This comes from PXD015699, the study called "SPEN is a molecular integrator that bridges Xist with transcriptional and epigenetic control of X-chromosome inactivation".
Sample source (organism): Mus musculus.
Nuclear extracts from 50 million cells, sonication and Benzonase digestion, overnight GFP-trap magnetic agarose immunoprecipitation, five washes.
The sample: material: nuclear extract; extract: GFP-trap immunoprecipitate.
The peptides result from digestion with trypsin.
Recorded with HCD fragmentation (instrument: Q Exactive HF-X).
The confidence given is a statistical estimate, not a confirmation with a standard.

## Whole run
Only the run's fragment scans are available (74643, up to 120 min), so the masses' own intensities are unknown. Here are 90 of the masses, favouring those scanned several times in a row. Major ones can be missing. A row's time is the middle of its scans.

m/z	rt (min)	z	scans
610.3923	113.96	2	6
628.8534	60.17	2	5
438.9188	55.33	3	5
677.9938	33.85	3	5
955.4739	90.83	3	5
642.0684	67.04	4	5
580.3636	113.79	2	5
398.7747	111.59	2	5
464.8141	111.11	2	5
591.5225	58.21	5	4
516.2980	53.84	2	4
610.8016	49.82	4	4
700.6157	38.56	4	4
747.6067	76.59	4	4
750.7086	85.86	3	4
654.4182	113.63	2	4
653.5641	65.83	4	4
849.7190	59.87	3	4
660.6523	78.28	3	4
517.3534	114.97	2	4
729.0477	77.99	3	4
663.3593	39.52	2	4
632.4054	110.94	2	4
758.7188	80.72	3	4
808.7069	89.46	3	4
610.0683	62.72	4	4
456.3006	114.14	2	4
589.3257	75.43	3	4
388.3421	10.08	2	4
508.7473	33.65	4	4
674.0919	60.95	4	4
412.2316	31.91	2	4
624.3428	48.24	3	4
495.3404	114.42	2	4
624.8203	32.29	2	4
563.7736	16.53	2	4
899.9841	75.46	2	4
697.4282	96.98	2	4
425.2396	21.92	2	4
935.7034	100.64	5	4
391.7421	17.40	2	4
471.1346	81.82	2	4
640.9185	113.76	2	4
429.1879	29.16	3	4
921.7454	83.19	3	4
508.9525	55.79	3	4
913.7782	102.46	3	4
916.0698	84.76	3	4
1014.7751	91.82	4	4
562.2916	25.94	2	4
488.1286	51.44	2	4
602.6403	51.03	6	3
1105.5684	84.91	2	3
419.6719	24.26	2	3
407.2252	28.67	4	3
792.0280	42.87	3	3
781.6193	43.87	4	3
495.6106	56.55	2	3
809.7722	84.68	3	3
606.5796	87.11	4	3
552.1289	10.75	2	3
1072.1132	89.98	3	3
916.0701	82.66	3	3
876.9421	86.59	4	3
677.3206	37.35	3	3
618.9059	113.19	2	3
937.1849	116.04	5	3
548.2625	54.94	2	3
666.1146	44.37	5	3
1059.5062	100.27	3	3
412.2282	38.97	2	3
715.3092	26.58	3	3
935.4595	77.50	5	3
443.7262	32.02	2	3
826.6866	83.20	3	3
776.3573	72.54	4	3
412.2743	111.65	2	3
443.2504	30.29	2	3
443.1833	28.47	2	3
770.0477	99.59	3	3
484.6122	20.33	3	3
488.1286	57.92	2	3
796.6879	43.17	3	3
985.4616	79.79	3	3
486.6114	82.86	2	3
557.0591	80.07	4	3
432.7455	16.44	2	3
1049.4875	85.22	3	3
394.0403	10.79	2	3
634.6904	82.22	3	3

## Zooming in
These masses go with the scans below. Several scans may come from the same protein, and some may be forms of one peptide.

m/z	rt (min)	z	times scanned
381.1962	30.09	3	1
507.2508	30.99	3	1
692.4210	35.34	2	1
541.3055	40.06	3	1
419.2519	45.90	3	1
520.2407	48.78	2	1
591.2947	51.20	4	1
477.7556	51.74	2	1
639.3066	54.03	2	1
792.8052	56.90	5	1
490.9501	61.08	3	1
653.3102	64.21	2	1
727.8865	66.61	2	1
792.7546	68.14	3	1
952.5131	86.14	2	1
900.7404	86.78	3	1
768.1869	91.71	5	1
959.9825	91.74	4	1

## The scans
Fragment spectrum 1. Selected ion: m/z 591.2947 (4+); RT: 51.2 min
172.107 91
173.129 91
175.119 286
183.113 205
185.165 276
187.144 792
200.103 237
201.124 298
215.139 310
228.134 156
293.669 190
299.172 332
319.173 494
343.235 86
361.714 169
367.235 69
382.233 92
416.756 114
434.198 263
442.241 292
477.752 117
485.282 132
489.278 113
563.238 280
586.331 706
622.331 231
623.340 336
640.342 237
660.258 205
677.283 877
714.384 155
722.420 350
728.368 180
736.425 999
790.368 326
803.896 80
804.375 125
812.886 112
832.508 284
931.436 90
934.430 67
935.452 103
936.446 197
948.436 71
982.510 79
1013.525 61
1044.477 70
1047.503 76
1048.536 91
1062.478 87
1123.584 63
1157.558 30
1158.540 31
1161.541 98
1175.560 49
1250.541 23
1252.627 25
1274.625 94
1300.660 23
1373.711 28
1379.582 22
Peak assignments:
677.283	y6
319.173	y3
299.172	b3
790.368	y7
175.119	y1
563.238	y5
434.198	y4
200.103	b2
660.258	y6-NH3
728.368	b15-H2O^2
172.107	a2
1013.525	b10-NH3
Putative peptide: QAVINGPNVHPGASMVINEDGSR - high, 90%

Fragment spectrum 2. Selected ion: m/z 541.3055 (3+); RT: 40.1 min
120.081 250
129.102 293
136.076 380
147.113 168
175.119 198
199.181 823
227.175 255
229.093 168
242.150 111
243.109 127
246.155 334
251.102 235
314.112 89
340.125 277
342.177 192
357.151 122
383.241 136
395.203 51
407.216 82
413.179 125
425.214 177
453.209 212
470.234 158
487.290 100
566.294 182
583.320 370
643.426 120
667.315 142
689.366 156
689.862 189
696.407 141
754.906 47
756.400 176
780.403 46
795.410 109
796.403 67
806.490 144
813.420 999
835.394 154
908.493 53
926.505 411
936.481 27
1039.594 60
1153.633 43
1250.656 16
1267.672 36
Peak assignments:
813.420	y8
199.181	a2
926.505	y9
583.320	b5
129.102	y1-H2O
227.175	b2
342.177	int(NNL)
689.862	y13-NH3^2
566.294	b5-NH3
756.400	y7
147.113	y1
229.093	int(NN)
470.234	int(LQNN)
689.366	y13-H2O^2
696.407	b6
383.241	y3
243.109	int(QN)
357.151	int(QNN)
242.150	int(LQ)
795.410	y8-H2O
407.216	y8^2
796.403	y8-NH3
1039.594	y10
908.493	y9-H2O
395.203	int(GTHV)
754.906	y14^2
1153.633	y11
1267.672	y12
1250.656	y12-NH3
Putative peptide: ILQNNLLGSQGTHVK - very high, 99%

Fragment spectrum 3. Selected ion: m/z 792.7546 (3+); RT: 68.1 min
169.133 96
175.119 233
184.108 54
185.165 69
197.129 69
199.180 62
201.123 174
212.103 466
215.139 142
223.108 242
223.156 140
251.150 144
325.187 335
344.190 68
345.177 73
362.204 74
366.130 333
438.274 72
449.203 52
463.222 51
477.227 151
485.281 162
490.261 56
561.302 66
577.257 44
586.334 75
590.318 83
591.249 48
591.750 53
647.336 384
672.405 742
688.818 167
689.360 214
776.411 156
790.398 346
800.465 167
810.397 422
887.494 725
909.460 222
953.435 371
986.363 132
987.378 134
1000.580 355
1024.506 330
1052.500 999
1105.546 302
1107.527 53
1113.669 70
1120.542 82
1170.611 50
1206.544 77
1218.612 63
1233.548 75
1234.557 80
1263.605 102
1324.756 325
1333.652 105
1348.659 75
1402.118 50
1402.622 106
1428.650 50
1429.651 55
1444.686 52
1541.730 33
Peak assignments:
1052.500	b9
672.405	y6
887.494	y8
953.435	b8
1000.580	y9
325.187	int(PNL)
1024.506	a9
1324.756	y12
175.119	y1
800.465	y7
477.227	b8^2
1263.605	b11
438.274	int(PNLL)
1113.669	y10
Putative peptide: SQTRDTTYVPNLLSQPSSLIR - high, 90%
Another precursor seems to contribute: SYDLSDITQADLSR (2+), giving b3 366.130, y4 490.261, y5 561.302, y6 689.360, y10 1105.546

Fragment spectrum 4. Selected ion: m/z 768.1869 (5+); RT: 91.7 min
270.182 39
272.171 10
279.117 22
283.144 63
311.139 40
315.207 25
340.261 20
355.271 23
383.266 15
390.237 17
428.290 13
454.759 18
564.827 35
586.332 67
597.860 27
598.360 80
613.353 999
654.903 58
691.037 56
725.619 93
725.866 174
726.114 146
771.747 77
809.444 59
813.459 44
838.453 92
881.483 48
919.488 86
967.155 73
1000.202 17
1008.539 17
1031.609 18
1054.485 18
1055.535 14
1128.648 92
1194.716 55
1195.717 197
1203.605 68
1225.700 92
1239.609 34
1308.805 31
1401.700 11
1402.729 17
Peak assignments:
967.155	y25^3
1203.605	y10
1239.609	y21^2
279.117	b2
1008.539	y17^2
1402.729	y12
1401.700	y24^2
Putative peptide: FMVQTIFAPPNISDMEAVWKEAKPDELMDSKLR - low, 60%; alternatively something else - low, 40%

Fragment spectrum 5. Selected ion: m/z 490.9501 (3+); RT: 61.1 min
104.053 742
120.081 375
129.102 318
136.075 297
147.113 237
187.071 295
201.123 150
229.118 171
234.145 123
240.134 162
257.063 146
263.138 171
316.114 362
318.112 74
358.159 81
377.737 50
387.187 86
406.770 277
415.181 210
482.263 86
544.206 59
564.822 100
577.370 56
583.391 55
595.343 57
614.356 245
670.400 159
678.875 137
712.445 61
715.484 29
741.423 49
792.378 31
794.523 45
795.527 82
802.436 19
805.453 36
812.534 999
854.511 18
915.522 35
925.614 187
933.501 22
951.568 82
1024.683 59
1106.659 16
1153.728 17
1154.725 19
Peak assignments:
812.534	y7
104.053	imm M
316.114	int(GEE)
129.102	y1-H2O
187.071	int(GE)
406.770	y7^2
147.113	y1
415.181	int(GEEV)
925.614	y8
229.118	int(EV)
670.400	y12^2
201.123	int(LS)
234.145	y2
358.159	int(EEV)
318.112	b3
1024.683	y9
577.370	y10^2
794.523	y7-H2O
715.484	y6
1154.725	y10 isotope
1153.728	y10
Putative peptide: MGEEVIPLRVLSK - very high, 99%

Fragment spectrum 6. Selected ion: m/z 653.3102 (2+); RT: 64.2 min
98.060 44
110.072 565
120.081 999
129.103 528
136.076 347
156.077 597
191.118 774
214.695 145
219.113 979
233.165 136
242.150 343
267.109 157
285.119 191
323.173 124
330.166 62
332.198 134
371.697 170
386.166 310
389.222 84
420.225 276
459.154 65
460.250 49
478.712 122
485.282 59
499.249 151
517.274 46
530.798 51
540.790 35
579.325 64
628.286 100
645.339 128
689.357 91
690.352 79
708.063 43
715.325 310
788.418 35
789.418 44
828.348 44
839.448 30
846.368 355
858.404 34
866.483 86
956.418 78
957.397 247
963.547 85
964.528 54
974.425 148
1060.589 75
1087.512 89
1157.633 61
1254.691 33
Peak assignments:
120.081	imm F
219.113	b2
191.118	a2
156.077	y1
110.072	imm H
846.368	y7
242.150	int(IQ)
386.166	y3
715.325	y6
957.397	y8-NH3
285.119	y2
267.109	y2-H2O
499.249	y4
974.425	y8
332.198	b3
478.712	y8-H2O^2
628.286	y5
1087.512	y9
956.418	y8-H2O
330.166	int(SEL)
460.250	b4
828.348	y7-H2O
Putative peptide: AFIQMSELTEH - very high, 99%

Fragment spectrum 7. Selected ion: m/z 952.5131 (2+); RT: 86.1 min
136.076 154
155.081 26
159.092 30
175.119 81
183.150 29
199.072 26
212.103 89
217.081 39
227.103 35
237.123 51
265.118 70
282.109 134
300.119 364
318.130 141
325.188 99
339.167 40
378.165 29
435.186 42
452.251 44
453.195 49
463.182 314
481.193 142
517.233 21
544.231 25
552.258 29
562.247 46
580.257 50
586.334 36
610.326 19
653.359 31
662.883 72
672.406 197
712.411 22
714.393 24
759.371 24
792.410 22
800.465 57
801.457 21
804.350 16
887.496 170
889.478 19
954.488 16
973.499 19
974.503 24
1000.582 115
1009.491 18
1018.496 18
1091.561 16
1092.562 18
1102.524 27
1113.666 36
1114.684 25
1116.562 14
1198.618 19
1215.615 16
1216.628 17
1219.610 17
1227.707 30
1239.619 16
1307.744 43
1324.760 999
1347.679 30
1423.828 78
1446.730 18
Against scan 3, the neutral mass is about 472.23 Da lighter. The peaks in common include that scan's y1, y6, y7, y8, y9, y10 and y12. Moved by the same mass: that scan's b8 to 481.193 (b4 here), b9 to 580.257 (b5 here).
Peak assignments:
1324.760	y12
300.119	b3-H2O
463.182	b4-H2O
672.406	y6
887.496	y8
136.076	imm Y
481.193	b4
318.130	b3
1000.582	y9
325.188	int(PNL)
212.103	int(PN)
175.119	y1
1423.828	y13
662.883	y12^2
265.118	int(TY)
800.465	y7
237.123	int(TY-CO)
580.257	b5
453.195	a4
562.247	b5-H2O
1307.744	y12-NH3
217.081	b2
1113.666	y10
653.359	int(PNLLSQ)
1227.707	y11
199.072	b2-H2O
712.411	y13^2
Putative peptide: DTTYVPNLLSQPSSLIR - very high, 99%

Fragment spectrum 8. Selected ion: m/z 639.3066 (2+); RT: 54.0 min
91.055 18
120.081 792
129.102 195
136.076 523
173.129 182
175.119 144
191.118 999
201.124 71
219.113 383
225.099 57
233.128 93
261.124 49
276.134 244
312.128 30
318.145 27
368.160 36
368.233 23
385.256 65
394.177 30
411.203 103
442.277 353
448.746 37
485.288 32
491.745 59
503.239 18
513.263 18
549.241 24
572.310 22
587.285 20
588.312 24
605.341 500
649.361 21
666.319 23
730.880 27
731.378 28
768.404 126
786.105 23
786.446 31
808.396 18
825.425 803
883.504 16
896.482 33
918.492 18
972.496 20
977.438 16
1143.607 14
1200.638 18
Peak assignments: no ion series assigned
Putative peptide: no peptide assigned

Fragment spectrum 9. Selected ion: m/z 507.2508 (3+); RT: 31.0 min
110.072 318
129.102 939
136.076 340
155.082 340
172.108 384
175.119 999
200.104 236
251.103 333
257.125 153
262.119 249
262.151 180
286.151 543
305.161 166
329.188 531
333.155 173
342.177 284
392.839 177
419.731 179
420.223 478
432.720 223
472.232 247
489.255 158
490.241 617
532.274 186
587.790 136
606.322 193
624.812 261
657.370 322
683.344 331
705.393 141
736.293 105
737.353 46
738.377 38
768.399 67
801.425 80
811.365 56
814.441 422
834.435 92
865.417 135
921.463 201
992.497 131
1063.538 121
Peak assignments:
175.119	y1
342.177	int(GVGQ)
624.812	y12^2
921.463	y8
606.322	y5
532.274	y10^2
262.151	y2
257.125	int(GQA)
705.393	y6
587.790	y11-NH3^2
992.497	y9
1063.538	y10
834.435	y7
Putative peptide: DGVGQAASEVSKESR - very high, 99%

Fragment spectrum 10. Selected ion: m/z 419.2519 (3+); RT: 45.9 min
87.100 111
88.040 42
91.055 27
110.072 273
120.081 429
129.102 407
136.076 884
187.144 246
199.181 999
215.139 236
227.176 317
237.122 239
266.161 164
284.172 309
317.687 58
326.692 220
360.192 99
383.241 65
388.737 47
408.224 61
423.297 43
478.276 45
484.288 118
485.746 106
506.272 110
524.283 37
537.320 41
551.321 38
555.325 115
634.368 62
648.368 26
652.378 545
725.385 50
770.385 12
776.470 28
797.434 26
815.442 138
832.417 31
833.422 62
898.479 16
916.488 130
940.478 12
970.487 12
Peak assignments:
199.181	a2
136.076	imm Y
652.378	y6
129.102	y1-H2O
227.176	b2
284.172	y2
110.072	imm H
187.144	int(IT-CO)
215.139	int(IT)
326.692	y6^2
266.161	y2-H2O
815.442	y7
916.488	y8
484.288	y4
555.325	y5
506.272	int(PATVH)
383.241	y3
634.368	y6-H2O
408.224	y7^2
317.687	y6-H2O^2
423.297	b4-H2O
797.434	y7-H2O
898.479	y8-H2O
Putative peptide: LIITYPATVHK - very high, 99%

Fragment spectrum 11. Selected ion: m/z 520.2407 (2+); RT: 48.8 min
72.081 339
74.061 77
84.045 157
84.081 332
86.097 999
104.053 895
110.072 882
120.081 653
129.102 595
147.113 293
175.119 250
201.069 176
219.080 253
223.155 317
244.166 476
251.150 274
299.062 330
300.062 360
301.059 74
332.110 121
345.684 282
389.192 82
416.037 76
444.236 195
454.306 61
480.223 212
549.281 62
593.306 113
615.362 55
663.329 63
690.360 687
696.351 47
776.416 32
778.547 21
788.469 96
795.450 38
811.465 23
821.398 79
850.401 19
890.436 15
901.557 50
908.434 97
Peak assignments:
86.097	imm L/I
104.053	imm M
690.360	y6
345.684	y6^2
219.080	b2
175.119	y1
480.223	y4
201.069	b2-H2O
332.110	b3-H2O
593.306	y5
908.434	y8
821.398	y7
Putative peptide: MSMPIMSSR - very high, 99%

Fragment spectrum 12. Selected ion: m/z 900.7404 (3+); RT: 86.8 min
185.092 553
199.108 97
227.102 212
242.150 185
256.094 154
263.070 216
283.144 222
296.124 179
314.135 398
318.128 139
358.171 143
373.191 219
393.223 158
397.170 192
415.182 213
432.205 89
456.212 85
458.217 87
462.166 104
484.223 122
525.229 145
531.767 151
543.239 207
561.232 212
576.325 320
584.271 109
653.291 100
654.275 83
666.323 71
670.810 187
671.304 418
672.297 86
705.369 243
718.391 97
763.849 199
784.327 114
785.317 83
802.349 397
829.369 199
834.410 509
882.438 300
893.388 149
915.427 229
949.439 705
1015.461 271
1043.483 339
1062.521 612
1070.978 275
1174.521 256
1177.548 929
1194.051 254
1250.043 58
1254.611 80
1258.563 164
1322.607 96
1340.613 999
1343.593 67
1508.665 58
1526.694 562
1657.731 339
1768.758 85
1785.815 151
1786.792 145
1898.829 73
Peak assignments:
1340.613	y10
1177.548	y9
949.439	y7
1062.521	y8
1526.694	y11
185.092	b2
834.410	y6
671.304	b6
314.135	b3
1043.483	b9
1657.731	y12
576.325	y4
1070.978	y16-NH3^2
1015.461	y15^2
1174.521	b10
1194.051	y18^2
705.369	y5
915.427	b8
373.191	int(QML)
415.182	b4
227.102	int(PE)
543.239	b5
763.849	y11^2
829.369	y12^2
397.170	b4-H2O
670.810	y10^2
242.150	int(LQ)
296.124	b3-H2O
1258.563	y19^2
531.767	y8^2
525.229	b5-H2O
358.171	int(TQQ)
318.128	int(MW)
784.327	b7-H2O
584.271	int(PETQQ)
653.291	b6-H2O
199.108	int(PE-CO)
1322.607	y10-H2O
1768.758	y13-NH3
456.212	int(PETQ)
654.275	b6-NH3
785.317	b7-NH3
1250.043	y19-NH3^2
Putative peptide: SPETQQMLQMWYDLDEESRWK - high, 95%; alternatively PSETQQMLQMWYDLDEESRWK - very low, 5%
The peaks leave doubt about the order of one residue pair.

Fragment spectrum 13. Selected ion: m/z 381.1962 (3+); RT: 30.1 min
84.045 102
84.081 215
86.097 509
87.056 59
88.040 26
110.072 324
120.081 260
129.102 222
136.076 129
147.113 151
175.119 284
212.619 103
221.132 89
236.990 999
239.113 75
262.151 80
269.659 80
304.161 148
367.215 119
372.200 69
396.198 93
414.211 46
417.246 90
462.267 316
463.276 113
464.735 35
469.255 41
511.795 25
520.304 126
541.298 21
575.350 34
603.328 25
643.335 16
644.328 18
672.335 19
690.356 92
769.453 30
Peak assignments:
86.097	imm L/I
110.072	imm H
175.119	y1
304.161	y2
84.045	imm E-H2O
690.356	y5
417.246	y3
87.056	a1
414.211	y6^2
464.735	y7^2
603.328	y4
Putative peptide: NVTHSWIER - very high, 99%
Another precursor seems to contribute: TNRPPLSLSR (3+), giving y2 262.151, b3 372.200, y4 462.267, b4 469.255, y5 575.350, y7 769.453

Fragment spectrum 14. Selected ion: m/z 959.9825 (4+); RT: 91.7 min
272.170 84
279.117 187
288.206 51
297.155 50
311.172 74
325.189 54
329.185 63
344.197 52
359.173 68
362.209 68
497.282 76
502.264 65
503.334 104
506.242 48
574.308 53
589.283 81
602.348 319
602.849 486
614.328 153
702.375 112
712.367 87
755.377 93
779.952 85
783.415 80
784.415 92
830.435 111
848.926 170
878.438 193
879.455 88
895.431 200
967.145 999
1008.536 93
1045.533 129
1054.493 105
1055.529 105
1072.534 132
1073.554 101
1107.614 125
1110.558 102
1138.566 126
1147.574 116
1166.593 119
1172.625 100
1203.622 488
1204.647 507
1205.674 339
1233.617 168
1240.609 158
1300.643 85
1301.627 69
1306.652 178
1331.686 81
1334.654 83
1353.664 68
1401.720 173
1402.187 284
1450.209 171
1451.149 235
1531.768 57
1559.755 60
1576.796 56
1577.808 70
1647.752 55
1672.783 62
Peak assignments:
967.145	y25^3
1203.622	y10
279.117	b2
1401.720	y24^2
1450.209	y25^2
1138.566	y19^2
702.375	b6-H2O
830.435	y14^2
503.334	y4
1008.536	y17^2
589.283	b5-H2O
1331.686	y11
359.173	int(MVQ)
362.209	int(TIF)
1531.768	y13
325.189	int(PNI)
344.197	int(TIF-H2O)
288.206	y2
506.242	b4
Putative peptide: FMVQTIFAPPNISDMEAVWKEAKPDELMDSKLR - high, 90%

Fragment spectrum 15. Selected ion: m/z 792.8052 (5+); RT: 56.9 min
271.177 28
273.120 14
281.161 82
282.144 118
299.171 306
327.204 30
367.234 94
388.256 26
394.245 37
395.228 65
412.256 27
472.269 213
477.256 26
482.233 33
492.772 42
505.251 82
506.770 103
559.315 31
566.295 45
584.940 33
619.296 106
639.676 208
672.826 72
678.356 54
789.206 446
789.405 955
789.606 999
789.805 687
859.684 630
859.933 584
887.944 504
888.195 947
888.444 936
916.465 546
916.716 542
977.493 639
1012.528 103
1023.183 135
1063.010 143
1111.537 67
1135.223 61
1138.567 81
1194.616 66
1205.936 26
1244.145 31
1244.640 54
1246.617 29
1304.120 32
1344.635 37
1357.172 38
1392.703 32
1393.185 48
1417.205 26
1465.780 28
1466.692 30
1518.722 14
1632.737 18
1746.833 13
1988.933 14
Peak assignments:
789.606	precursor-NH3^5 isotope
789.405	precursor-NH3^5
789.805	precursor-NH3^5 2nd isotope
977.493	y29^3
789.206	precursor-H2O^5
299.171	b3
472.269	y9^2
639.676	y19^3
1023.183	y30^3
282.144	b3-NH3
506.770	b10-H2O^2
1012.528	b10-H2O
281.161	b3-H2O
1194.616	y23^2
395.228	b4-NH3
1244.640	y24^2 isotope
1393.185	b28-H2O^2
566.295	b6-NH3
394.245	b4-H2O
1244.145	y24^2
327.204	int(VIN)
271.177	a3
412.256	b4
388.256	y4
1417.205	y28^2
Putative peptide: QAVINGPNVHPGASMVINEDGSRTALSSVDAAQREAVAK - high, 90%

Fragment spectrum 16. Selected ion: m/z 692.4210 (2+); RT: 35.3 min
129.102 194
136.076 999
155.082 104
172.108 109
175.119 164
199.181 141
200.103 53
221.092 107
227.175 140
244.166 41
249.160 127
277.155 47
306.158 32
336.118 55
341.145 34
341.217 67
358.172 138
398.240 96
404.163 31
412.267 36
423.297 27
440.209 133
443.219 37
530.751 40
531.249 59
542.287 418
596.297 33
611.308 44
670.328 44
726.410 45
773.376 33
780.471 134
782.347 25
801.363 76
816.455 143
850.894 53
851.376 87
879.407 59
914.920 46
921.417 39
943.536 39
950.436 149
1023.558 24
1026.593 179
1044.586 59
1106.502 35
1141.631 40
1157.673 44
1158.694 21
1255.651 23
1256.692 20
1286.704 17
Against scan 10, the neutral mass is about 128.09 Da heavier. The peaks in common include that scan's b2. Moved by the same mass: scan 10's y2 to 412.267 (y3 here), y6 to 780.471 (y7 here), y7 to 943.536 (y8 here), y8 to 1044.586 (y9 here).
Peak assignments:
136.076	imm Y
129.102	y1-H2O
199.181	a2
227.175	b2
780.471	y7
1044.586	y9
1157.673	y10
943.536	y8
412.267	y3
423.297	b4-H2O
Putative peptide: LIITYPATVHKK - high, 90%
Another precursor seems to contribute: NQRPSSMVSETSTAGTTSTLEAKPGPK (4+), giving y2 244.166, y4 398.240, b6 670.328, y7 726.410, b7 801.363, y13 1286.704

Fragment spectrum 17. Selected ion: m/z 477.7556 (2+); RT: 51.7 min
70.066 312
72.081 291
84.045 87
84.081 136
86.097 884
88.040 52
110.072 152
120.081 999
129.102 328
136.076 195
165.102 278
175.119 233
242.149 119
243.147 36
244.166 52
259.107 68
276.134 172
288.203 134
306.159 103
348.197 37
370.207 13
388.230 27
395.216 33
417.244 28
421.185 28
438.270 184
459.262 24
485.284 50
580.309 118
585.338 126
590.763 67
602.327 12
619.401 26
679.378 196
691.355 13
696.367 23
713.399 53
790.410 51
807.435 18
Peak assignments:
120.081	imm F
86.097	imm L/I
72.081	imm V
175.119	y1
679.378	y5
136.076	imm Y
276.134	b2
288.203	y2
580.309	y4
84.045	imm E-H2O
259.107	b2-NH3
790.410	y6-NH3
395.216	y6-H2O^2
417.244	y3
807.435	y6
Putative peptide: FQVYELR - very high, 99%

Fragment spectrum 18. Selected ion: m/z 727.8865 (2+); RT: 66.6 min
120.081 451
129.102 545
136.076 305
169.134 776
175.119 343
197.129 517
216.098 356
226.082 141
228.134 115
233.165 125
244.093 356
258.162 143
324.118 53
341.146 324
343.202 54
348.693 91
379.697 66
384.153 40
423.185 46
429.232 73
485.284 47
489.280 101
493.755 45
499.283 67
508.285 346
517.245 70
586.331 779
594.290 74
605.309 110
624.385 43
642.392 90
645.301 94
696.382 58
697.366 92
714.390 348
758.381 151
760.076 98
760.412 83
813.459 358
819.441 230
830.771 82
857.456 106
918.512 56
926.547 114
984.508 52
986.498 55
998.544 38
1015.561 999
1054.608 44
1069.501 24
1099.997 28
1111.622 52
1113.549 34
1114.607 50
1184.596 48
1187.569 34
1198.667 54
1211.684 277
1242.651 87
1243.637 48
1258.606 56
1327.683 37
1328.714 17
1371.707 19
Peak assignments:
1015.561	y9
244.093	b2
216.098	a2
508.285	y9^2
175.119	y1
341.146	b3
1211.684	y11
819.441	y7
226.082	b2-H2O
605.309	y5
517.245	y4-NH3
499.283	y9-H2O^2
918.512	y8
324.118	b3-NH3
423.185	b4-NH3
998.544	y9-NH3
Putative peptide: NEPVPVTLAMVER - very high, 99%

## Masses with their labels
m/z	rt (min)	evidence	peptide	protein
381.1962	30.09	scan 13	NVTHSWIER	Larp7
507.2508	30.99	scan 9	DGVGQAASEVSKESR	Larp7
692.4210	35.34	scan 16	LIITYPATVHKK	Polr1a
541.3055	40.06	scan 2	ILQNNLLGSQGTHVK	Polr1a
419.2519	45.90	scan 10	LIITYPATVHK	Polr1a
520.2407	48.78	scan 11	MSMPIMSSR	Dhx33
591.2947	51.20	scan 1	QAVINGPNVHPGASMVINEDGSR	Polr1a
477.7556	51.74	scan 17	FQVYELR	Polr1a
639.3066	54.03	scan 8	not assigned	-
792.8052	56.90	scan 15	QAVINGPNVHPGASMVINEDGSRTALSSVDAAQREAVAK	Polr1a
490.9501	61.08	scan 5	MGEEVIPLRVLSK	Larp7
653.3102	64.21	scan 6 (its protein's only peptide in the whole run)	AFIQMSELTEH	Zscan12 (rests on one peptide)
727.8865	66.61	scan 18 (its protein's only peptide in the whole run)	NEPVPVTLAMVER	Noc2l (rests on one peptide)
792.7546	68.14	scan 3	SQTRDTTYVPNLLSQPSSLIR	Aen
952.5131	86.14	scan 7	DTTYVPNLLSQPSSLIR	Aen
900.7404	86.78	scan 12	SPETQQMLQMWYDLDEESRWK	Polr1a
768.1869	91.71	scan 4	FMVQTIFAPPNISDMEAVWKEAKPDELMDSKLR (uncertain)	Vapa, if the peptide is right
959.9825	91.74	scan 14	FMVQTIFAPPNISDMEAVWKEAKPDELMDSKLR	Vapa

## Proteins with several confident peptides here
- Scans 1, 2, 10, 12, 15, 16 and 17: 7 peptides of DNA-directed RNA polymerase I subunit RPA1 (Polr1a, O35134). These scans cover residues 168-182, 223-234, 489-527, 1121-1141 and 1319-1325 of its 1717 residues.
- Scans 3 and 7: 2 peptides of Apoptosis-enhancing nuclease (Aen, Q9CZI9). These scans cover residues 208-228 of its 336 residues.
- Scans 5, 9 and 13: 3 peptides of La-related protein 7 (Larp7, Q05CL8). These scans cover residues 129-137, 314-328 and 365-377 of its 570 residues.